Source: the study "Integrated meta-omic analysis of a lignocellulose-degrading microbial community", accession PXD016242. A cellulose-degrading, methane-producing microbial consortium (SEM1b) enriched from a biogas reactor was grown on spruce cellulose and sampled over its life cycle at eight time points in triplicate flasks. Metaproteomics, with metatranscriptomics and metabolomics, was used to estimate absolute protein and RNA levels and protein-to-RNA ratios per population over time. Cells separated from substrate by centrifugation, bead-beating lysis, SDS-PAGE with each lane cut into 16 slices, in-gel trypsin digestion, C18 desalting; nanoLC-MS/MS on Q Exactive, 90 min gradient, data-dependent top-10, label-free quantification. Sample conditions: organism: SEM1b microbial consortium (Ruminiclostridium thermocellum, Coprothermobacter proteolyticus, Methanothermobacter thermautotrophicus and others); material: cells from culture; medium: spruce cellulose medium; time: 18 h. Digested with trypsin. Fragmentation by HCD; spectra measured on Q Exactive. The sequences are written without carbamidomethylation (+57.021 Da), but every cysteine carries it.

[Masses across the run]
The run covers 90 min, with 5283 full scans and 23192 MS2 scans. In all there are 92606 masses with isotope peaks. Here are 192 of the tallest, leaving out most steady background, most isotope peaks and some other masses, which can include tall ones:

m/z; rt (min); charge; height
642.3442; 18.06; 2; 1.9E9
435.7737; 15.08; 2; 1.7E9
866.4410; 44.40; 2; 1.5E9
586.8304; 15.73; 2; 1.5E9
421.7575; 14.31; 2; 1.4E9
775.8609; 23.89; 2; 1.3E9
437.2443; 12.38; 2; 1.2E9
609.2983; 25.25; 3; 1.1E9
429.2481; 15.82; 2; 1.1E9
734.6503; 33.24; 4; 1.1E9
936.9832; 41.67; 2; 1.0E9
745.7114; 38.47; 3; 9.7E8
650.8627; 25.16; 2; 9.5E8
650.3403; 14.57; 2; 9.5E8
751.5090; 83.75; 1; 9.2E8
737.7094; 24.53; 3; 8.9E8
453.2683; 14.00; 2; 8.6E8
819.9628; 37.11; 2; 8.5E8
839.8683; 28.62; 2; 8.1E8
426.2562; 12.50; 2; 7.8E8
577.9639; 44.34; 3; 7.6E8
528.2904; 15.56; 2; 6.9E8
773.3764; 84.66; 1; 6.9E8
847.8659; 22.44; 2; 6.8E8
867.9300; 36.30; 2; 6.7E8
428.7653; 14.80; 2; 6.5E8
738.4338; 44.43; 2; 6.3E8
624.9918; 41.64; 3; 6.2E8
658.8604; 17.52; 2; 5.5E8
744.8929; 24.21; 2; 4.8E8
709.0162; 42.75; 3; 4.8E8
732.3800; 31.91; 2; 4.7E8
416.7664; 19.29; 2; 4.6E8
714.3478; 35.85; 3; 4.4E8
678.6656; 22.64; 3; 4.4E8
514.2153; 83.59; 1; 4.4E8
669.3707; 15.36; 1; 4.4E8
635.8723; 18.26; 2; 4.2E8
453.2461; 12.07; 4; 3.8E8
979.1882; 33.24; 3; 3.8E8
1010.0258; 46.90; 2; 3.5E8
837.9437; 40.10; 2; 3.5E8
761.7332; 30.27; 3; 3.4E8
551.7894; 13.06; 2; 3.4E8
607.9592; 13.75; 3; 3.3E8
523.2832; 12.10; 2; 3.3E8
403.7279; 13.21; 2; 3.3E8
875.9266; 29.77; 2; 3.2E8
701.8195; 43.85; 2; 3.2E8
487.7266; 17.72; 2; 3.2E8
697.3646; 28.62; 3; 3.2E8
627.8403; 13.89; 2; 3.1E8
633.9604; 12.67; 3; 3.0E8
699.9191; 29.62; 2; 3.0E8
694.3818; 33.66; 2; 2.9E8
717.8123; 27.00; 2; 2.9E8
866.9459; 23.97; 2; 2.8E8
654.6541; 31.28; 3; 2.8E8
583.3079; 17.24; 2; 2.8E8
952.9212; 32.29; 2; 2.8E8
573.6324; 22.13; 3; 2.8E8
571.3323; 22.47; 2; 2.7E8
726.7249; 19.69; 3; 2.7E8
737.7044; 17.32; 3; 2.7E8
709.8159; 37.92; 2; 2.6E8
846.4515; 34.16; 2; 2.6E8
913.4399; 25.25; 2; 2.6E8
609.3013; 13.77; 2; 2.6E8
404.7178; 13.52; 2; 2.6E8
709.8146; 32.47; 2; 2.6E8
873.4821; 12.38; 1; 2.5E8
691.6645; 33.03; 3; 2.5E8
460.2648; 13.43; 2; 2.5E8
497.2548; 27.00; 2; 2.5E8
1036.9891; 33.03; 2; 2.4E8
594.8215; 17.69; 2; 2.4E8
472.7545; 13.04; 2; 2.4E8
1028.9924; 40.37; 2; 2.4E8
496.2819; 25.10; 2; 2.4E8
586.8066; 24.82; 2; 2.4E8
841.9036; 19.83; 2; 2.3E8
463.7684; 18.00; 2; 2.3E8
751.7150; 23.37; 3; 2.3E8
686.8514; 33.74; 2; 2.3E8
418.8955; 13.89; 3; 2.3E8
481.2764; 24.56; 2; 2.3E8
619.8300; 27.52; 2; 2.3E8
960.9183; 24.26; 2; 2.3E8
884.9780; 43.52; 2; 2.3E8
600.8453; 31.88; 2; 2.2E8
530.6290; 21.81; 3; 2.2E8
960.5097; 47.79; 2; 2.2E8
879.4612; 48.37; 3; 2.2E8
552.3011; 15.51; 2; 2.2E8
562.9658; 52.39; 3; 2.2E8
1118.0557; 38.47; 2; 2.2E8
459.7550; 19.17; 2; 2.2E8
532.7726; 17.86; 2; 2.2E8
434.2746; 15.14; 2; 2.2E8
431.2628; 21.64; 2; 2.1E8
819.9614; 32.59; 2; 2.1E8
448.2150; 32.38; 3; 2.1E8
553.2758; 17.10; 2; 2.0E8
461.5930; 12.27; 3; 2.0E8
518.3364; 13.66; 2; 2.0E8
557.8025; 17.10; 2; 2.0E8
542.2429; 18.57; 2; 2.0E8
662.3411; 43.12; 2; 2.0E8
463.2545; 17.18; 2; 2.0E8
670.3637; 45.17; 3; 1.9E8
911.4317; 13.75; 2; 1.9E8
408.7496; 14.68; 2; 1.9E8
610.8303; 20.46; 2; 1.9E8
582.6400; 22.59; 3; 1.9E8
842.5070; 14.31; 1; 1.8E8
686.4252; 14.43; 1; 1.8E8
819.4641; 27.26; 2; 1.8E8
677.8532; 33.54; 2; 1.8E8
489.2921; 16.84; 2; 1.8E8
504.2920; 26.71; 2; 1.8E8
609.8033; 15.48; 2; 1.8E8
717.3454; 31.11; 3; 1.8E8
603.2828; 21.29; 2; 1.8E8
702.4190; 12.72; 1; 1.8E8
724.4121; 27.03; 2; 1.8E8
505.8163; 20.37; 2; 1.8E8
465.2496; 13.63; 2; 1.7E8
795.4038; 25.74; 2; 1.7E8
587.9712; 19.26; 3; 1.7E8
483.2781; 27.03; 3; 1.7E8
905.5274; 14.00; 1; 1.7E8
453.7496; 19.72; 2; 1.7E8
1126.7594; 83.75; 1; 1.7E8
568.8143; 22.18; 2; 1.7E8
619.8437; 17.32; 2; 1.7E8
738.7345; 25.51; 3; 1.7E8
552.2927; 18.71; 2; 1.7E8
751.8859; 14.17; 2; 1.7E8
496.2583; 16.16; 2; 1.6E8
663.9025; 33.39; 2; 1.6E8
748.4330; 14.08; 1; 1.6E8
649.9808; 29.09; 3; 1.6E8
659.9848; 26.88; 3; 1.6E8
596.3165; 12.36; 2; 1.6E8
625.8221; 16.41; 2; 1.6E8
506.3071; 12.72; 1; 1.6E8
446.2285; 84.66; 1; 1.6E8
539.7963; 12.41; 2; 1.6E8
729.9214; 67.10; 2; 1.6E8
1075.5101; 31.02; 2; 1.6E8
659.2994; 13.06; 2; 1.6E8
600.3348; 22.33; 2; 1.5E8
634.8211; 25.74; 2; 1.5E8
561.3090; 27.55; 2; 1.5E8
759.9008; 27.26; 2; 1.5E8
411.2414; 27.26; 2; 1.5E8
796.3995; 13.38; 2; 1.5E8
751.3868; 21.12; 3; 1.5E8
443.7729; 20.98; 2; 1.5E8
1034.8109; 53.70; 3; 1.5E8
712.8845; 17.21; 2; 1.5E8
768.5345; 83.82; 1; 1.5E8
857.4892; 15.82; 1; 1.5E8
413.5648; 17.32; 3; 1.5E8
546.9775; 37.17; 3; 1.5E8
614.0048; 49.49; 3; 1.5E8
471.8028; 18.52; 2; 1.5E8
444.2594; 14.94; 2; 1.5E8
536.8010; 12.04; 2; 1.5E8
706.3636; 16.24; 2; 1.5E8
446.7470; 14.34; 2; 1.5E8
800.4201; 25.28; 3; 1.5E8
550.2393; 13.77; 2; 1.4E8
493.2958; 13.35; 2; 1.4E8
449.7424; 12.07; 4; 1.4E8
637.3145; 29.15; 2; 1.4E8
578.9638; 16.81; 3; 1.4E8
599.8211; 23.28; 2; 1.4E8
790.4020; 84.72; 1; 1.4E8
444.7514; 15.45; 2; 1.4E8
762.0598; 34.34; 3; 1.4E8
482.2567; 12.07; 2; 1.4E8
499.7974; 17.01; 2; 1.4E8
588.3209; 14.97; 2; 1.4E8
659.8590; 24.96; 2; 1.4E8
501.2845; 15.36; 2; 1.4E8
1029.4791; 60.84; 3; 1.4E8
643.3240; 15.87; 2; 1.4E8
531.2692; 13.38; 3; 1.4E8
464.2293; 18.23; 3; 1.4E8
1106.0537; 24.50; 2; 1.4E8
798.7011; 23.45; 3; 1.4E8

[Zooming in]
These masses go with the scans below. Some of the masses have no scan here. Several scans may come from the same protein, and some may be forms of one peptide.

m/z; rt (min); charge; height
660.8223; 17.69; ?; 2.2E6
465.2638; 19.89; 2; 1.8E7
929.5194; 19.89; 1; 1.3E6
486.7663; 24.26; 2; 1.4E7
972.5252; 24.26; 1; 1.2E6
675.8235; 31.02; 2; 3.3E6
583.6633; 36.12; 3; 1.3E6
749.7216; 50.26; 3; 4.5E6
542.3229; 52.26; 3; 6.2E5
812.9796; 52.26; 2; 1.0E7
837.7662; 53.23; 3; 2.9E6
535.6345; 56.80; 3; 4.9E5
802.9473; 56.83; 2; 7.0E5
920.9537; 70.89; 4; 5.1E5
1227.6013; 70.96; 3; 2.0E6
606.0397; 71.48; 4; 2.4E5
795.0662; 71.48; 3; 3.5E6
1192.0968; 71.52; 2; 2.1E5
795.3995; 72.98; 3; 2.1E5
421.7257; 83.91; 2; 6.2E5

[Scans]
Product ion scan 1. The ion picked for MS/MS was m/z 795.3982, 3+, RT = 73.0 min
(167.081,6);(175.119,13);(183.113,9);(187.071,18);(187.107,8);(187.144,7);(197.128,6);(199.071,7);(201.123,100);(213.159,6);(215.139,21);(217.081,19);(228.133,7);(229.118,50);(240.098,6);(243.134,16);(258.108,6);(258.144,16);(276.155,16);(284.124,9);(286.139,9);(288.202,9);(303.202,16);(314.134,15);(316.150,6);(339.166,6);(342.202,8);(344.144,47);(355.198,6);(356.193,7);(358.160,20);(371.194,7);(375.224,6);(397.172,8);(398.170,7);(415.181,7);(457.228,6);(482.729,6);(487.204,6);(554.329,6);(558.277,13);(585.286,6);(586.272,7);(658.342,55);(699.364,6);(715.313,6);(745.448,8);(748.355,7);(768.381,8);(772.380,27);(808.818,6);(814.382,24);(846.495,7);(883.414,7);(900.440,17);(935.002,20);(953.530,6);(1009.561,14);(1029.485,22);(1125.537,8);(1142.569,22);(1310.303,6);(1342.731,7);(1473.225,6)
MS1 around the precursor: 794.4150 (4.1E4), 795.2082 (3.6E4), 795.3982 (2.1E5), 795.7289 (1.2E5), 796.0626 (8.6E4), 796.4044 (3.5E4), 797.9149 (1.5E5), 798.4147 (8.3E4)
Peak annotations: 276.155 = y2 +EK | 375.224 = y3 +V | 658.342 = y6 +PDA | 772.380 = y7 +N | 900.440 = y8 +Q | 1029.485 = y9 +E | 1142.569 = y10 +L | 229.118 = b2 +DL | 344.144 = b3 +D | 457.228 = b4 +L | 586.272 = b5 +E | 715.313 = b6 +Q(+0.98) | 814.382 = b7 +V | 258.144 = y2-H2O | 883.414 = y8-NH3 | 1125.537 = b10-H2O | 201.123 = a2 | 316.150 = a3 | 558.277 = a5 | 187.071 = internal DA | 199.071 = internal SE-H2O | 213.159 = internal VI | 215.139 = internal LE-CO | 217.081 = internal SE | 240.098 = internal EQ-H2O | 243.134 = internal LE | 258.108 = internal EQ | 284.124 = internal PDA | 286.139 = internal DAV | 342.202 = internal LDL | 358.160 = internal DLE | 371.194 = internal LEQ | 415.181 = internal DAVE | 487.204 = internal DLEQ(+0.98)
Plausible peptides:
1) DLDLEQ(+0.98)VISEVLEQNPDAVEK (probable)
From: Aspartyl/glutamyl-tRNA(Asn/Gln) amidotransferase subunit B (gatB, B5Y6U9, Coprothermobacter proteolyticus)

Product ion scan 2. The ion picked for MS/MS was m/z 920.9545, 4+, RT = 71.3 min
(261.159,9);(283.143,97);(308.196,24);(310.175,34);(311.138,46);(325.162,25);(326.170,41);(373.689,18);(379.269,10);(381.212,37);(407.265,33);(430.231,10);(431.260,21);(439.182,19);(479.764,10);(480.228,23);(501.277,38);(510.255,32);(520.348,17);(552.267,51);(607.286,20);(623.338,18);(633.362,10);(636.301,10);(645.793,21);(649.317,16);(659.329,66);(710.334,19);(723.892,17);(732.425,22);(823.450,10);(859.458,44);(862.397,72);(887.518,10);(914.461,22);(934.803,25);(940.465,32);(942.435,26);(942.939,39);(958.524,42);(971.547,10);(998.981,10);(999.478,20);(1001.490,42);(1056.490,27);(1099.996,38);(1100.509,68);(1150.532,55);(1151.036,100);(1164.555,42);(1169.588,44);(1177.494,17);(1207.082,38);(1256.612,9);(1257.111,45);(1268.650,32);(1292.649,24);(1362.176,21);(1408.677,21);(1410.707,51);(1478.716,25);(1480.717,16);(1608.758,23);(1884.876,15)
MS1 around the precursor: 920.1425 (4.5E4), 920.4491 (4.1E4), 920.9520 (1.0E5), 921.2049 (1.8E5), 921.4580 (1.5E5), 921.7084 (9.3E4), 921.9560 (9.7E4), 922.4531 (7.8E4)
Peak annotations: 310.175 = y2 +YK | 381.212 = y3 +A | 510.255 = y4 +E | 623.338 = y5 +L | 914.461 = y8 +GSF | 1001.490 = y9 +S | 1164.555 = y10 +Y | 1292.649 = y11 +K | 1478.716 = y13 +AD | 942.435 = y16++ +FEE | 998.981 = y17++ +L | 1099.996 = y19++ +SD | 1150.532 = y20++ +T | 1207.082 = y21++ +L | 1256.612 = y22++ +V | 940.465 = y25+++ +PPL | 311.138 = b2 +YF | 862.397 = b7 | 1056.490 = b9 +PP | 1169.588 = b10 +L | 1268.650 = b11 +V | 283.143 = a2 | 261.159 = internal LF | 308.196 = internal LPP | 326.170 = internal PDL | 407.265 = internal PPLV | 439.182 = internal PEPD | 520.348 = internal PPLVL | 552.267 = internal PEPDL | 633.362 = internal PDLPPL | 649.317 = internal PEPDLP | 942.939 = y16++ isotope | 999.478 = y17++ isotope | 1151.036 = y20++ isotope
Plausible peptides:
1) YFPEPDLPPLVLTSDLFEEADKYSGSFLEAYK (confident)
From: Aspartyl/glutamyl-tRNA(Asn/Gln) amidotransferase subunit B (gatB, B5Y6U9, Coprothermobacter proteolyticus)

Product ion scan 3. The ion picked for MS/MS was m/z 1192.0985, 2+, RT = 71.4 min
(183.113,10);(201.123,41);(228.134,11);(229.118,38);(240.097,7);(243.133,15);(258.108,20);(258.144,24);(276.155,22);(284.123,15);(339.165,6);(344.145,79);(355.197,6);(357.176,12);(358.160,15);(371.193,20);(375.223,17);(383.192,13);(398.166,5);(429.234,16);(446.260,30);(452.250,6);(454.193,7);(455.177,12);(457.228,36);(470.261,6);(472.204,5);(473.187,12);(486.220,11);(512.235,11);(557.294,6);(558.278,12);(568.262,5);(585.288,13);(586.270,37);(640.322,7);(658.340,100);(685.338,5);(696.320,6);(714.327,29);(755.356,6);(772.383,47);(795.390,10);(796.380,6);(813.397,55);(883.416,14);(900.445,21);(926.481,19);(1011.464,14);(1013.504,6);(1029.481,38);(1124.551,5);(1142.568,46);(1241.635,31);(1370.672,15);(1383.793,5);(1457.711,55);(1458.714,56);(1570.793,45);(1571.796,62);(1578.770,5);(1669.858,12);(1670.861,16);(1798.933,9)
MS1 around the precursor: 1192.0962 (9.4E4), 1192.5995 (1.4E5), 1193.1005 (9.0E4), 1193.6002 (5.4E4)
Against scan 1, the neutral mass is about 0.99 Da lighter. The peaks in common include scan 1's b4, b5, y2, y3, y6, y7, y8 and y9. Shifted by that mass: scan 1's b6 to 714.327, b7 to 813.397.
Peak annotations: 276.155 = y2 +EK | 375.223 = y3 +V | 446.260 = y4 +A | 658.340 = y6 +PD | 772.383 = y7 +N | 900.445 = y8 +Q | 1029.481 = y9 +E | 1370.672 = y12 +EVL | 1457.711 = y13 +S | 1570.793 = y14 +I | 1669.858 = y15 +V | 229.118 = b2 +DL | 344.145 = b3 +D | 457.228 = b4 +L | 586.270 = b5 +E | 714.327 = b6 +Q | 813.397 = b7 +V | 926.481 = b8 +I | 1013.504 = b9 +S | 1241.635 = b11 +EV | 258.144 = y2-H2O | 429.234 = y4-NH3 | 640.322 = y6-H2O | 755.356 = y7-NH3 | 883.416 = y8-NH3 | 1011.464 = y9-H2O | 568.262 = b5-H2O | 696.320 = b6-H2O | 795.390 = b7-H2O | 1124.551 = b10-H2O | 201.123 = a2 | 558.278 = a5 | 228.134 = internal QV | 240.097 = internal EQ-H2O | 243.133 = internal LE | 258.108 = internal EQ | 284.123 = internal PDA | 339.165 = internal EQV-H2O | 357.176 = internal EQV | 358.160 = internal DLE | 371.193 = internal LEQ | 383.192 = internal PDAV | 398.166 = internal NPDA | 470.261 = internal LEQV | 486.220 = internal DLEQ | 512.235 = internal PDAVE | 1458.714 = y13 isotope | 1571.796 = y14 isotope | 1670.861 = y15 isotope
Plausible peptides:
1) DLDLEQVISEVLEQNPDAVEK (confident)
From: Aspartyl/glutamyl-tRNA(Asn/Gln) amidotransferase subunit B (gatB, B5Y6U9, Coprothermobacter proteolyticus)

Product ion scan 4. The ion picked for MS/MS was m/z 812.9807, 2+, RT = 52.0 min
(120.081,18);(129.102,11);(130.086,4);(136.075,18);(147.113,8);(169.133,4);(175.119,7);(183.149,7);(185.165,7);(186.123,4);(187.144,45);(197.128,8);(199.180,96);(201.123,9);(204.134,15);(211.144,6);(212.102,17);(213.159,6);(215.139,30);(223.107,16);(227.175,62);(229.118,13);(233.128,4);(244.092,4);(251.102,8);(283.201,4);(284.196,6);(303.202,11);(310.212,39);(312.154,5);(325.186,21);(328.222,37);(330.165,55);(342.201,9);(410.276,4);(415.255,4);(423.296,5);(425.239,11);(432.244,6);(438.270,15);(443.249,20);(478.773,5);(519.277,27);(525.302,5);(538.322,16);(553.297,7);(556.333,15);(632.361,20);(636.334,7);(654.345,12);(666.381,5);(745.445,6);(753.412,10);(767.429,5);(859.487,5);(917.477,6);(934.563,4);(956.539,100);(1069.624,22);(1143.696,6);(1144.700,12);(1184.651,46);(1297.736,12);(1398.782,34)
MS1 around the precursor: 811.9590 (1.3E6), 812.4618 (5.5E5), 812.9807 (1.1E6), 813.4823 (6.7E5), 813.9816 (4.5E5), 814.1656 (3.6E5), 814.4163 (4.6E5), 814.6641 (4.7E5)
Peak annotations: 147.113 = y1 +K | 204.134 = y2 +G | 303.202 = y3 +V | 432.244 = y4 +E | 519.277 = y5 +S | 632.361 = y6 +L | 745.445 = y7 +I | 859.487 = y8 +N | 956.539 = y9 +P | 478.773 = y9++ | 1069.624 = y10 +L | 1184.651 = y11 +D | 1297.736 = y12 +I | 1398.782 = y13 +T | 227.175 = b2 +II | 328.222 = b3 +T | 556.333 = b5 +ID | 129.102 = y1-H2O | 130.086 = y1-NH3 | 186.123 = y2-H2O | 310.212 = b3-H2O | 423.296 = b4-H2O | 538.322 = b5-H2O | 199.180 = a2 | 183.149 = internal LP-CO | 187.144 = internal IT-CO | 197.128 = internal IT-H2O | 201.123 = internal LS | 211.144 = internal LP | 212.102 = internal PN | 215.139 = internal IT | 229.118 = internal ID | 312.154 = internal TID-H2O | 325.186 = internal LPN | 330.165 = internal TID | 342.201 = internal IDL | 438.270 = internal LPNI | 443.249 = internal ITID | 525.302 = internal PNILS | 654.345 = internal PNILSE
Plausible peptides:
1) IITIDLPNILSEVGK (confident)
From: Aspartyl/glutamyl-tRNA(Asn/Gln) amidotransferase subunit B (gatB, B5Y6U9, Coprothermobacter proteolyticus)

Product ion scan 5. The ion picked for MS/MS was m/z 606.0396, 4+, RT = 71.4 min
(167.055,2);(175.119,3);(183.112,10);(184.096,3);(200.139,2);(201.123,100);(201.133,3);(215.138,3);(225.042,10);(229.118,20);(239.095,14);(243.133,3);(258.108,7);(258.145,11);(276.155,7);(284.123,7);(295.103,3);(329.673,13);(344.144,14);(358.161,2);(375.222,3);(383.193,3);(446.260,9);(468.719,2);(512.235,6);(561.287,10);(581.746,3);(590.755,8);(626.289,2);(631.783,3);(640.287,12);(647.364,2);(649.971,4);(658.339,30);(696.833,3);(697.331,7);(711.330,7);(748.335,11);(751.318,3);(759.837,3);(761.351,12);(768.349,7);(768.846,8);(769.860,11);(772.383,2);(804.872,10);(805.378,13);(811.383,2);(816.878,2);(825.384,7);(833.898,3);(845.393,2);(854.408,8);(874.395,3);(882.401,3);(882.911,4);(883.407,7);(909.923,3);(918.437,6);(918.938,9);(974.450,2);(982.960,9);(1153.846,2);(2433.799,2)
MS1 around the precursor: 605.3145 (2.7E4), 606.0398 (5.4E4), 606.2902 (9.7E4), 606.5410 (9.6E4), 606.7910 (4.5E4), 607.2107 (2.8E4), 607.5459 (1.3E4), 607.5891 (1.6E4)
Peak annotations: none made
Plausible peptides: no confident match

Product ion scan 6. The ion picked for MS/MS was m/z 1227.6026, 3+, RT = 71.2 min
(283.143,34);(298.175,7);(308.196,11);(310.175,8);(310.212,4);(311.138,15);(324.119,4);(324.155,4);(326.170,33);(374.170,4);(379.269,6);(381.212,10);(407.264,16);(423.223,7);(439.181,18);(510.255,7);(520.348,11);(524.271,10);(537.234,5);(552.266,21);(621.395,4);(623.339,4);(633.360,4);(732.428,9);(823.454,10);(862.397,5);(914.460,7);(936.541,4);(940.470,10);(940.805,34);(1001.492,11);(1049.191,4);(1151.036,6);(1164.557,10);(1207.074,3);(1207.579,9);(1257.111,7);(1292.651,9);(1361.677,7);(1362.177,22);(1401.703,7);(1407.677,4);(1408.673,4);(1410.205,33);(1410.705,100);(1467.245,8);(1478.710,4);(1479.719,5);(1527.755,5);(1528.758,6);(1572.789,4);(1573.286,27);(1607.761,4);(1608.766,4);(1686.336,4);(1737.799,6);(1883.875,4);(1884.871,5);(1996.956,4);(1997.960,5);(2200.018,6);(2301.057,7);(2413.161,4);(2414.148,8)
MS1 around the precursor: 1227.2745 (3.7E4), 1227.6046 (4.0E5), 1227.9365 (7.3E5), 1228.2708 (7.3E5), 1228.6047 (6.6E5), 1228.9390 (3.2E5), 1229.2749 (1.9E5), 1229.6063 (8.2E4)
Same neutral mass as scan 2, at another charge and at about the same time. Recurring here: that scan's y4, y5, y8, y9, y10, y11, y13 and y21++.
Peak annotations: 310.175 = y2 +YK | 381.212 = y3 +A | 510.255 = y4 +E | 623.339 = y5 +L | 914.460 = y8 +GSF | 1001.492 = y9 +S | 1164.557 = y10 +Y | 1292.651 = y11 +K | 1407.677 = y12 +D | 1478.710 = y13 +A | 1607.761 = y14 +E | 1883.875 = y16 +FE | 1996.956 = y17 +L | 2413.161 = y21 | 1207.074 = y21++ | 1361.677 = y24++ +PLV | 1410.205 = y25++ +P | 1572.789 = y28++ +PDL | 311.138 = b2 +YF | 537.234 = b4 +PE | 862.397 = b7 +PDL | 1401.703 = y25-NH3++ | 283.143 = a2 | 308.196 = internal LPP | 310.212 = internal PLV | 324.155 = internal PEP | 326.170 = internal PDL | 374.170 = internal FPE | 407.264 = internal PPLV | 423.223 = internal PDLP | 439.181 = internal PEPD | 520.348 = internal PPLVL | 552.266 = internal PEPDL | 621.395 = internal PPLVLT | 633.360 = internal PDLPPL | 1207.579 = y21++ isotope | 1408.673 = y12 isotope | 1410.705 = y25++ isotope | 1479.719 = y13 isotope | 1608.766 = y14 isotope | 1884.871 = y16 isotope | 1997.960 = y17 isotope | 2414.148 = y21 isotope
Plausible peptides:
1) YFPEPDLPPLVLTSDLFEEADKYSGSFLEAYK (confident)
From: Aspartyl/glutamyl-tRNA(Asn/Gln) amidotransferase subunit B (gatB, B5Y6U9, Coprothermobacter proteolyticus)

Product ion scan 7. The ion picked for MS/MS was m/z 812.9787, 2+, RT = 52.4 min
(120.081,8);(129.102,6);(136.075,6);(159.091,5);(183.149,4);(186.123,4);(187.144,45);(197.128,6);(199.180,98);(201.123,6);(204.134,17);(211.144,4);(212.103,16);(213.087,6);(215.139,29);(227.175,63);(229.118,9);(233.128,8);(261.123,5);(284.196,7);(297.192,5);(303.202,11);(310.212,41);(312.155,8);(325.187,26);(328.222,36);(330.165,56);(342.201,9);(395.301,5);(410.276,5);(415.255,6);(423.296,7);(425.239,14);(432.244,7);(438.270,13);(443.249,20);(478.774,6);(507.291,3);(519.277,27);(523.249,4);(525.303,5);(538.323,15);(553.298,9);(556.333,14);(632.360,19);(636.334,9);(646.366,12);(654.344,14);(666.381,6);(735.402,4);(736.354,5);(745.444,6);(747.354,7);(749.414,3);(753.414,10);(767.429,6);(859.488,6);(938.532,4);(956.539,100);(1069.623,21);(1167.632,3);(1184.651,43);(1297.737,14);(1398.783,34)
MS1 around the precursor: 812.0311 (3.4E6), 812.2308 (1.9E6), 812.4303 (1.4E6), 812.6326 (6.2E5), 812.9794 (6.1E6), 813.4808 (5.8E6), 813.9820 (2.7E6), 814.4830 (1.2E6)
The same precursor as scan 4 and at about the same time. The peaks in common include that scan's y7, y8, y9, y9++, y10, y11, y12 and y13.
Peak annotations: 204.134 = y2 +GK | 303.202 = y3 +V | 432.244 = y4 +E | 519.277 = y5 +S | 632.360 = y6 +L | 745.444 = y7 +I | 859.488 = y8 +N | 956.539 = y9 +P | 478.774 = y9++ | 1069.623 = y10 +L | 1184.651 = y11 +D | 1297.737 = y12 +I | 1398.783 = y13 +T | 227.175 = b2 +II | 328.222 = b3 +T | 556.333 = b5 +ID | 129.102 = y1-H2O | 186.123 = y2-H2O | 938.532 = y9-H2O | 1167.632 = y11-NH3 | 310.212 = b3-H2O | 423.296 = b4-H2O | 538.323 = b5-H2O | 199.180 = a2 | 183.149 = internal LP-CO | 187.144 = internal IT-CO | 197.128 = internal IT-H2O | 201.123 = internal LS | 211.144 = internal LP | 212.103 = internal PN | 215.139 = internal IT | 229.118 = internal ID | 312.155 = internal TID-H2O | 325.187 = internal LPN | 330.165 = internal TID | 342.201 = internal IDL | 438.270 = internal LPNI | 443.249 = internal ITID | 525.303 = internal PNILS | 654.344 = internal PNILSE
Plausible peptides:
1) IITIDLPNILSEVGK (confident)
From: Aspartyl/glutamyl-tRNA(Asn/Gln) amidotransferase subunit B (gatB, B5Y6U9, Coprothermobacter proteolyticus)

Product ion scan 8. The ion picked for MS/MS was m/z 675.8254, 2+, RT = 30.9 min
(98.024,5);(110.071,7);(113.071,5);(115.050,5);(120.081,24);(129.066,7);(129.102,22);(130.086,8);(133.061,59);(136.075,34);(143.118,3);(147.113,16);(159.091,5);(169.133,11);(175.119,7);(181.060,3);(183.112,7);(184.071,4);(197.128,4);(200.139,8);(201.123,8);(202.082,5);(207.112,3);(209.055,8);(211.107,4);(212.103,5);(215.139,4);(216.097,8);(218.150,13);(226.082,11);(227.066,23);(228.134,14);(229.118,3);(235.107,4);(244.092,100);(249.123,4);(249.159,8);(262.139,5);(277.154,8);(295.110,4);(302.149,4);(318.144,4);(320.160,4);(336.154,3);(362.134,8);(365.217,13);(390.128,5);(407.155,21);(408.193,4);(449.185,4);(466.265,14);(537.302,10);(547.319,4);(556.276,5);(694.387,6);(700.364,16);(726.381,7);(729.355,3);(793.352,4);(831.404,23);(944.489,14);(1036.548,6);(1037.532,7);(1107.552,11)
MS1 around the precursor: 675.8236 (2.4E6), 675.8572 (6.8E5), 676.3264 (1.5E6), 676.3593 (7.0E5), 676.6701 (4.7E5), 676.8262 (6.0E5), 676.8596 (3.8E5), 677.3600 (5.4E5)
Peak annotations: 147.113 = y1 +K | 218.150 = y2 +A | 365.217 = y3 +F | 466.265 = y4 +T | 537.302 = y5 +A | 700.364 = y6 +Y | 831.404 = y7 +M | 944.489 = y8 +L | 1107.552 = y9 +Y | 244.092 = b2 +DQ | 407.155 = b3 +Y | 129.102 = y1-H2O | 130.086 = y1-NH3 | 200.139 = y2-H2O | 201.123 = y2-NH3 | 226.082 = b2-H2O | 227.066 = b2-NH3 | 390.128 = b3-NH3 | 216.097 = a2 | 207.112 = internal YA-CO | 235.107 = internal YA | 249.123 = internal TF | 249.159 = internal YL-CO | 277.154 = internal YL | 295.110 = internal MY | 302.149 = internal ATF-H2O | 318.144 = internal YAT-H2O | 320.160 = internal ATF | 336.154 = internal YAT | 408.193 = internal YLM | 120.081 = imm F | 136.075 = imm Y
Plausible peptides:
1) DQYLMYATFAK (confident)
From: Aspartyl/glutamyl-tRNA(Asn/Gln) amidotransferase subunit B (gatB, B5Y6U9, Coprothermobacter proteolyticus)

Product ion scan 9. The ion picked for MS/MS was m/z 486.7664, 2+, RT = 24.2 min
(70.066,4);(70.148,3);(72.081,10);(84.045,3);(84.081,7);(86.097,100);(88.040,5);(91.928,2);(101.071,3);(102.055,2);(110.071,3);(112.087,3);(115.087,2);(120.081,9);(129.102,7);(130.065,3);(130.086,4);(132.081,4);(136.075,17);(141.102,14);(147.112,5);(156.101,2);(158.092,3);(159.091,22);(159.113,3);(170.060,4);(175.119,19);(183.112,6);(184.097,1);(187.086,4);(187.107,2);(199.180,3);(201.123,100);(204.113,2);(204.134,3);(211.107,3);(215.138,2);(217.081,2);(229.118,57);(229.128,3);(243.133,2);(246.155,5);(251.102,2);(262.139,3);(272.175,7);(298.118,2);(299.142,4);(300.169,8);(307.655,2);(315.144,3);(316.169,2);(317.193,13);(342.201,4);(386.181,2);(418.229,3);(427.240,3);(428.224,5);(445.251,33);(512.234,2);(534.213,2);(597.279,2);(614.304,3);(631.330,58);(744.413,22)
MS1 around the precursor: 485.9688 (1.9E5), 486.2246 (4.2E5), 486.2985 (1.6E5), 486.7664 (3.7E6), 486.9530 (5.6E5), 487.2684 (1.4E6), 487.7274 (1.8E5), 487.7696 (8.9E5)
Peak annotations: 175.119 = y1 +R | 246.155 = y2 +A | 317.193 = y3 +A | 445.251 = y4 +Q | 631.330 = y5 +W | 316.169 = y5++ | 744.413 = y6 +L | 229.118 = b2 +DL | 342.201 = b3 +L | 158.092 = y1-NH3 | 229.128 = y2-NH3 | 300.169 = y3-NH3 | 427.240 = y4-H2O | 428.224 = y4-NH3 | 614.304 = y5-NH3 | 307.655 = y5-NH3++ | 211.107 = b2-H2O | 88.040 = a1 | 201.123 = a2 | 315.144 = internal WQ | 386.181 = internal WQA | 84.045 = imm Q-NH3 | 86.097 = imm L/I | 101.071 = imm Q | 112.087 = imm R-NH3 | 159.091 = imm W
Plausible peptides:
1) DLLWQAAR (confident)
From: Aspartyl/glutamyl-tRNA(Asn/Gln) amidotransferase subunit B (gatB, B5Y6U9, Coprothermobacter proteolyticus)

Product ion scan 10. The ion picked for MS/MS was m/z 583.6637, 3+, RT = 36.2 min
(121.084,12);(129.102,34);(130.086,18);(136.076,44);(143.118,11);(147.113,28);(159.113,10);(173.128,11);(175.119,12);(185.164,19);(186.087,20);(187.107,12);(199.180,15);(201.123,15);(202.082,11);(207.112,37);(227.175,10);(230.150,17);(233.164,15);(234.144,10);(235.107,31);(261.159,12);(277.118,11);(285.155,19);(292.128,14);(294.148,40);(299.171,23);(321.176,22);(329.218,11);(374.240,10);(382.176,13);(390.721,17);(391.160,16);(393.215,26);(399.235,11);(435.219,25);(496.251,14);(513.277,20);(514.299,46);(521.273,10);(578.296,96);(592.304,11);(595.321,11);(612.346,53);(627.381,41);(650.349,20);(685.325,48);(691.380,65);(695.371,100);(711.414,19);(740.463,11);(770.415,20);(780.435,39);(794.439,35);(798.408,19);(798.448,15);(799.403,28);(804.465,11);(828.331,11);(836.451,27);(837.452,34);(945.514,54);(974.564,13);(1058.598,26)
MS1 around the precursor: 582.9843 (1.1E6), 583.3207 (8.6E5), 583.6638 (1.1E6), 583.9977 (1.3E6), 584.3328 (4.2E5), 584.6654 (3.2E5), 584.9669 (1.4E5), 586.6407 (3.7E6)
Peak annotations: 147.113 = y1 +K | 294.148 = y2 +M(+15.99) | 393.215 = y3 +V | 521.273 = y4 +Q | 578.296 = y5 +G | 691.380 = y6 +L | 804.465 = y7 +L | 399.235 = b4 | 513.277 = b5 +N | 612.346 = b6 +V | 711.414 = b7 +V | 798.448 = b8 +S | 945.514 = b9 +F | 1058.598 = b10 +L | 129.102 = y1-H2O | 130.086 = y1-NH3 | 230.150 = y2-CH4SO | 277.118 = y2-NH3 | 329.218 = y3-CH4SO | 514.299 = y5-CH4SO | 627.381 = y6-CH4SO | 740.463 = y7-CH4SO | 974.564 = y9-CH4SO | 496.251 = b5-NH3 | 595.321 = b6-NH3 | 780.435 = b8-H2O | 390.721 = b8-H2O++ | 285.155 = internal GQV | 299.171 = internal LGQ | 374.240 = internal FLL
Plausible peptides:
1) KGNVNVVSFLLGQVM(+15.99)K (confident)
From: Aspartyl/glutamyl-tRNA(Asn/Gln) amidotransferase subunit B (gatB, B5Y6U9, Coprothermobacter proteolyticus)

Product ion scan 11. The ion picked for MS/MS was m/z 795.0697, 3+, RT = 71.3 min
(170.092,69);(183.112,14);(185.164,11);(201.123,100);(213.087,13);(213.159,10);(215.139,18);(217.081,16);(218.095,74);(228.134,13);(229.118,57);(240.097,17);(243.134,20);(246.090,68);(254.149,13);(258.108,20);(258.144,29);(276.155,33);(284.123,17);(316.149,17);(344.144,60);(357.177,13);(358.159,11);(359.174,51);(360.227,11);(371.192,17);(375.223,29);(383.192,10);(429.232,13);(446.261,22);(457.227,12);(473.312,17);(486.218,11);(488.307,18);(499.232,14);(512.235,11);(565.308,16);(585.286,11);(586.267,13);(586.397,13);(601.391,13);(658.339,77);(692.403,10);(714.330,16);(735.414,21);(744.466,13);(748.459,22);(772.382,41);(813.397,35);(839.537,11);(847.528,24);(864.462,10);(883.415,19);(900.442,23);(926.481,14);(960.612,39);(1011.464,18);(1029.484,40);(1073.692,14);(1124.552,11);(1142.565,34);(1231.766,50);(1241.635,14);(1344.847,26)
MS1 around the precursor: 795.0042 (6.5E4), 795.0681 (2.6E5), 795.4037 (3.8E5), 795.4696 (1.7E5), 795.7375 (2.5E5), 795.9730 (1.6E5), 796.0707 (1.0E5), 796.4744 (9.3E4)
The same neutral mass as scan 3, in a different charge state and at about the same time. Shared peaks include scan 3's b11, y2, y3, y4, y6, y7, y8 and y9.
Peak annotations: 276.155 = y2 +EK | 375.223 = y3 +V | 446.261 = y4 +A | 658.339 = y6 +PD | 772.382 = y7 +N | 900.442 = y8 +Q | 1029.484 = y9 +E | 229.118 = b2 +DL | 344.144 = b3 +D | 457.227 = b4 +L | 586.267 = b5 +E | 714.330 = b6 +Q | 813.397 = b7 +V | 926.481 = b8 +I | 1142.565 = b10 +SE | 1241.635 = b11 +V | 258.144 = y2-H2O | 429.232 = y4-NH3 | 883.415 = y8-NH3 | 1011.464 = y9-H2O | 1124.552 = b10-H2O | 201.123 = a2 | 316.149 = a3 | 185.164 = internal VI-CO | 213.087 = internal PD | 213.159 = internal VI | 215.139 = internal LE-CO | 217.081 = internal SE | 228.134 = internal QV | 240.097 = internal EQ-H2O | 243.134 = internal LE | 258.108 = internal EQ | 284.123 = internal PDA | 357.177 = internal EQV | 358.159 = internal DLE | 371.192 = internal LEQ | 383.192 = internal PDAV | 486.218 = internal DLEQ | 512.235 = internal PDAVE
Plausible peptides:
1) DLDLEQVISEVLEQNPDAVEK (confident)
From: Aspartyl/glutamyl-tRNA(Asn/Gln) amidotransferase subunit B (gatB, B5Y6U9, Coprothermobacter proteolyticus)

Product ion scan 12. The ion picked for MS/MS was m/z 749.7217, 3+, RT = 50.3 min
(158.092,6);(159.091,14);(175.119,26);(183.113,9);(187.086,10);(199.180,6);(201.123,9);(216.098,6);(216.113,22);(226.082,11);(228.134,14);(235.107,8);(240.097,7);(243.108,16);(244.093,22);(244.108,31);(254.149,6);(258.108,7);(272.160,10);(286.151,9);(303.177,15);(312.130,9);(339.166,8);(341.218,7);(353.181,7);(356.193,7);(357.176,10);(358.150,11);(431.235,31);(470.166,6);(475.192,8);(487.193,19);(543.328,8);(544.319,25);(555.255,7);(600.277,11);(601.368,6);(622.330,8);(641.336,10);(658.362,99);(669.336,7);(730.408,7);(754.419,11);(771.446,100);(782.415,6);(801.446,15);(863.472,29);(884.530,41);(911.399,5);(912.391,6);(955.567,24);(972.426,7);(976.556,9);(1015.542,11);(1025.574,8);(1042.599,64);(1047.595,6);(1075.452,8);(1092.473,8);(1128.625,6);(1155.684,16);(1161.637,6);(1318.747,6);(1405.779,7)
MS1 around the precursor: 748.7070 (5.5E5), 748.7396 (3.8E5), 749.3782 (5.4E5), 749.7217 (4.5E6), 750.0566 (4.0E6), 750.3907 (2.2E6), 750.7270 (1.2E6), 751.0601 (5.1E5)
Peak annotations: 175.119 = y1 +R | 303.177 = y2 +Q | 431.235 = y3 +Q | 544.319 = y4 +L | 658.362 = y5 +N | 771.446 = y6 +L | 884.530 = y7 +I | 955.567 = y8 +A | 1042.599 = y9 +S | 1155.684 = y10 +I | 1318.747 = y11 +Y | 1405.779 = y12 +S | 244.108 = b2 +GW | 358.150 = b3 +N | 487.193 = b4 +E | 600.277 = b5 +I | 1092.473 = b9 | 158.092 = y1-NH3 | 286.151 = y2-NH3 | 641.336 = y5-NH3 | 754.419 = y6-NH3 | 1025.574 = y9-NH3 | 470.166 = b4-NH3 | 911.399 = b8-H2O | 912.391 = b8-NH3 | 1075.452 = b9-NH3 | 216.113 = a2 | 183.113 = internal IS-H2O | 201.123 = internal IS | 216.098 = internal QS | 226.082 = internal NE-H2O | 228.134 = internal IN | 243.108 = internal NQ | 244.093 = internal NE | 254.149 = internal ISA-H2O | 272.160 = internal ISA | 339.166 = internal NEI-H2O | 341.218 = internal ILN | 356.193 = internal INQ | 357.176 = internal NEI | 159.091 = imm W
Plausible peptides:
1) GWNEINQSYISAILNLQQR (confident)
From: Aspartyl/glutamyl-tRNA(Asn/Gln) amidotransferase subunit B (gatB, B5Y6U9, Coprothermobacter proteolyticus)

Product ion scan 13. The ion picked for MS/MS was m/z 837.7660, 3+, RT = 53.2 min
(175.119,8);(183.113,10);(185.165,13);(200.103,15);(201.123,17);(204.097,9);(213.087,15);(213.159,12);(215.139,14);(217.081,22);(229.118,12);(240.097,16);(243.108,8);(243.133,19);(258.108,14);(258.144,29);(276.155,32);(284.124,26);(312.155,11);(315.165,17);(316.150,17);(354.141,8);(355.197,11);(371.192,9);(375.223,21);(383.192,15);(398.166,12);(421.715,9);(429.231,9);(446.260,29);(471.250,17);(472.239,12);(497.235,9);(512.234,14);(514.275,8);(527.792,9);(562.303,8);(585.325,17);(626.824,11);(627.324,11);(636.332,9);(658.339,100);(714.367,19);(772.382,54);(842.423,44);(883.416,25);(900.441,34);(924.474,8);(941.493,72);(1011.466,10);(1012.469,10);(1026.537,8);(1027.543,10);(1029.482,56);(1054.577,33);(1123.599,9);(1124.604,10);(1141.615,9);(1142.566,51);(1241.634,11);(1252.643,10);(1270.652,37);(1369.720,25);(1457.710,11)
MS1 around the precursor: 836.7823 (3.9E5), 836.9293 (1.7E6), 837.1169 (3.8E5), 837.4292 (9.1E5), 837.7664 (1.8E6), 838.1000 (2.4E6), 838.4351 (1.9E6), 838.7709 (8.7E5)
Relative to scan 11, the neutral mass is about 128.09 Da heavier. Shared peaks include that scan's y2, y3, y4, y6, y7, y8 and y9. Shifted by that mass: that scan's b3 to 472.239 (b4 here), b4 to 585.325 (b5 here), b5 to 714.367 (b6 here), b6 to 842.423 (b7 here), b7 to 941.493 (b8 here).
Peak annotations: 276.155 = y2 +EK | 375.223 = y3 +V | 446.260 = y4 +A | 658.339 = y6 +PD | 772.382 = y7 +N | 900.441 = y8 +Q | 1029.482 = y9 +E | 1142.566 = y10 +L | 1241.634 = y11 +V | 1457.710 = y13 +SE | 472.239 = b4 | 585.325 = b5 +L | 714.367 = b6 +E | 842.423 = b7 +Q | 421.715 = b7++ | 941.493 = b8 +V | 471.250 = b8++ | 1054.577 = b9 +I | 527.792 = b9++ | 1141.615 = b10 +S | 1270.652 = b11 +E | 1369.720 = b12 +V | 258.144 = y2-H2O | 429.231 = y4-NH3 | 883.416 = y8-NH3 | 1011.466 = y9-H2O | 924.474 = b8-NH3 | 1123.599 = b10-H2O | 562.303 = b10-H2O++ | 1252.643 = b11-H2O | 626.824 = b11-H2O++ | 183.113 = internal IS-H2O | 185.165 = internal VI-CO | 201.123 = internal IS | 213.087 = internal PD | 213.159 = internal VI | 215.139 = internal LE-CO | 217.081 = internal SE | 229.118 = internal DL | 240.097 = internal EQ-H2O | 243.108 = internal QN | 243.133 = internal LE | 258.108 = internal EQ | 284.124 = internal PDA | 316.150 = internal SEV | 371.192 = internal LEQ | 383.192 = internal PDAV | 398.166 = internal NPDA | 512.234 = internal PDAVE | 627.324 = b11-H2O++ isotope | 1012.469 = y9-H2O isotope | 1124.604 = b10-H2O isotope
Plausible peptides:
1) KDLDLEQVISEVLEQNPDAVEK (confident)
From: Aspartyl/glutamyl-tRNA(Asn/Gln) amidotransferase subunit B (gatB, B5Y6U9, Coprothermobacter proteolyticus)

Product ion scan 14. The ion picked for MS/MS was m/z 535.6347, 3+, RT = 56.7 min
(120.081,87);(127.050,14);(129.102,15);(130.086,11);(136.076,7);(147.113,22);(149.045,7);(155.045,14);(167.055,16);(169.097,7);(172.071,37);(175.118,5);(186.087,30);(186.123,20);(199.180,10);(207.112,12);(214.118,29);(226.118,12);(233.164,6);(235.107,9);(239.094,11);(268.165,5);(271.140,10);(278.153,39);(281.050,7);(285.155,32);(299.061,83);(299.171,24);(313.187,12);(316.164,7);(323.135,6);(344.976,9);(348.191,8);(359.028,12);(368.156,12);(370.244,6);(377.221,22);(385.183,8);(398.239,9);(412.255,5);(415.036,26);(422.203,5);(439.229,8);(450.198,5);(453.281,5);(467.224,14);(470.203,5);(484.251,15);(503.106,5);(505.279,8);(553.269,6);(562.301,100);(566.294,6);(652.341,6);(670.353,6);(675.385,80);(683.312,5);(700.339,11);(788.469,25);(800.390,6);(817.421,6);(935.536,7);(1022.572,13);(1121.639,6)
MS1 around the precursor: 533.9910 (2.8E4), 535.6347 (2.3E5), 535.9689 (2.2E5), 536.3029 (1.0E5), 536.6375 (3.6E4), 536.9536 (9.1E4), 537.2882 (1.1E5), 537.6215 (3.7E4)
Peak annotations: 147.113 = y1 +K | 278.153 = y2 +M | 377.221 = y3 +V | 505.279 = y4 +Q | 562.301 = y5 +G | 675.385 = y6 +L | 788.469 = y7 +L | 935.536 = y8 +F | 1022.572 = y9 +S | 1121.639 = y10 +V | 172.071 = b2 +GN | 271.140 = b3 +V | 385.183 = b4 +N | 484.251 = b5 +V | 670.353 = b7 +VS | 817.421 = b8 +F | 129.102 = y1-H2O | 130.086 = y1-NH3 | 155.045 = b2-NH3 | 368.156 = b4-NH3 | 467.224 = b5-NH3 | 566.294 = b6-NH3 | 652.341 = b7-H2O | 800.390 = b8-NH3 | 186.087 = internal GQ | 186.123 = internal NV-CO | 207.112 = internal SF-CO | 214.118 = internal NV | 235.107 = internal SF | 285.155 = internal GQV | 299.171 = internal LGQ | 313.187 = internal VNV | 348.191 = internal SFL | 398.239 = internal LGQV | 412.255 = internal VNVV | 120.081 = imm F
Plausible peptides:
1) GNVNVVSFLLGQVMK (confident)
From: Aspartyl/glutamyl-tRNA(Asn/Gln) amidotransferase subunit B (gatB, B5Y6U9, Coprothermobacter proteolyticus)

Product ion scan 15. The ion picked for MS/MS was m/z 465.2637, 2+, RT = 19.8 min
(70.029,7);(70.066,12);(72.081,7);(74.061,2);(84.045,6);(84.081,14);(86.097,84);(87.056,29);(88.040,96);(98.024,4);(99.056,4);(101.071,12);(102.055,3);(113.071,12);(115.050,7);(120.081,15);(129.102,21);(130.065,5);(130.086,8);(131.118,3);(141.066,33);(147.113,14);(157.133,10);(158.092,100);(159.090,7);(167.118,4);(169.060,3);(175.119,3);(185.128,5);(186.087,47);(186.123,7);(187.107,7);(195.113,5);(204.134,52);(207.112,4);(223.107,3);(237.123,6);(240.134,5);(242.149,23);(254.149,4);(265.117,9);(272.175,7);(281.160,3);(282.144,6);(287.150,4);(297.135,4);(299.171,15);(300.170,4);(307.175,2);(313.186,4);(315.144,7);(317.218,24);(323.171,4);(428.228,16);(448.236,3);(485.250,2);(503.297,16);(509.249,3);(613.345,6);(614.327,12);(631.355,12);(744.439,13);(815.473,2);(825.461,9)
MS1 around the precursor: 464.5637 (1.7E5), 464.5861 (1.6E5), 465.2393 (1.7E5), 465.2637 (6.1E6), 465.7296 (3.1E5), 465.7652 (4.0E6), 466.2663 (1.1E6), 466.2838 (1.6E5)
Peak annotations: 147.113 = y1 +K | 204.134 = y2 +G | 317.218 = y3 +I | 503.297 = y4 +W | 631.355 = y5 +Q | 744.439 = y6 +L | 815.473 = y7 +A | 186.087 = b2 +NA | 299.171 = b3 +L | 129.102 = y1-H2O | 130.086 = y1-NH3 | 186.123 = y2-H2O | 187.107 = y2-NH3 | 614.327 = y5-NH3 | 169.060 = b2-NH3 | 281.160 = b3-H2O | 282.144 = b3-NH3 | 87.056 = a1 | 158.092 = a2 | 157.133 = internal AL-CO | 185.128 = internal AL | 242.149 = internal LQ | 272.175 = internal WI-CO | 287.150 = internal QW-CO | 300.170 = internal WI | 313.186 = internal ALQ | 315.144 = internal QW | 428.228 = internal LQW | 485.250 = internal QWIG | 84.045 = imm Q-NH3 | 84.081 = imm K-NH3 | 86.097 = imm L/I | 101.071 = imm Q | 159.090 = imm W
Plausible peptides:
1) NALQWIGK (confident)
From: Aspartyl/glutamyl-tRNA(Asn/Gln) amidotransferase subunit B (gatB, B5Y6U9, Coprothermobacter proteolyticus)

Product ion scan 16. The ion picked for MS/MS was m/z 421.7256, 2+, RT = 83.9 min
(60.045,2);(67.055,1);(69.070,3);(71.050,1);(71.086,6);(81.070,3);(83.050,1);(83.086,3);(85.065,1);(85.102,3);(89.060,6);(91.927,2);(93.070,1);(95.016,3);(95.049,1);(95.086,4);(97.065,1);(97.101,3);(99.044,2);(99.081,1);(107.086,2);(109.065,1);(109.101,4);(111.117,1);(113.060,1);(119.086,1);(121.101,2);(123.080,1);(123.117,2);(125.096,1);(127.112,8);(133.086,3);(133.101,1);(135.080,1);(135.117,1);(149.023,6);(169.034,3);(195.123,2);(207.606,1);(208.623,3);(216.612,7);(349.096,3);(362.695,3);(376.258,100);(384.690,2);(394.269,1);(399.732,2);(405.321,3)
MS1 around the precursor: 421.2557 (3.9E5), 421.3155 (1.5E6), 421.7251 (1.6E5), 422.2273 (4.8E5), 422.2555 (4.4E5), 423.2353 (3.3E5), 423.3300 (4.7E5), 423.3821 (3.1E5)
Peak annotations: none made
Plausible peptides: no reliable match

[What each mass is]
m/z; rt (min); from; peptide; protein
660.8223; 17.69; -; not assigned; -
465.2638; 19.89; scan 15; NALQWIGK; gatB
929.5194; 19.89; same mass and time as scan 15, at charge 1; NALQWIGK; gatB
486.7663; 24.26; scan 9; DLLWQAAR; gatB
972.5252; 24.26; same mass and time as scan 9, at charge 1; DLLWQAAR; gatB
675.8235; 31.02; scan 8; DQYLMYATFAK; gatB
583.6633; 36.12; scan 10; KGNVNVVSFLLGQVM(+15.99)K; gatB
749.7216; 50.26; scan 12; GWNEINQSYISAILNLQQR; gatB
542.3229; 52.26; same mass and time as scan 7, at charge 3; IITIDLPNILSEVGK; gatB
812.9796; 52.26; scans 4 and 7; IITIDLPNILSEVGK; gatB
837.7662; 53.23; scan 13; KDLDLEQVISEVLEQNPDAVEK; gatB
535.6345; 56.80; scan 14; GNVNVVSFLLGQVMK; gatB
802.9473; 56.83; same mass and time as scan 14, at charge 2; GNVNVVSFLLGQVMK; gatB
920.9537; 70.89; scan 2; YFPEPDLPPLVLTSDLFEEADKYSGSFLEAYK; gatB
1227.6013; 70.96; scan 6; YFPEPDLPPLVLTSDLFEEADKYSGSFLEAYK; gatB
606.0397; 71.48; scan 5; not assigned; -
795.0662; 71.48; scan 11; DLDLEQVISEVLEQNPDAVEK; gatB
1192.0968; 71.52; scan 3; DLDLEQVISEVLEQNPDAVEK; gatB
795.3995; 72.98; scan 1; DLDLEQ(+0.98)VISEVLEQNPDAVEK; gatB
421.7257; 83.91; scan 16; not assigned; -

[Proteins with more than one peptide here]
- Scans 1, 2, 3, 4, 6, 7, 8, 9, 10, 11, 12, 13, 14 and 15: 10 peptides of Aspartyl/glutamyl-tRNA(Asn/Gln) amidotransferase subunit B (gatB, B5Y6U9, Coprothermobacter proteolyticus). These scans cover residues 272-311, 323-333, 344-377, 387-394, 411-432 and 435-450 of its 474 residues.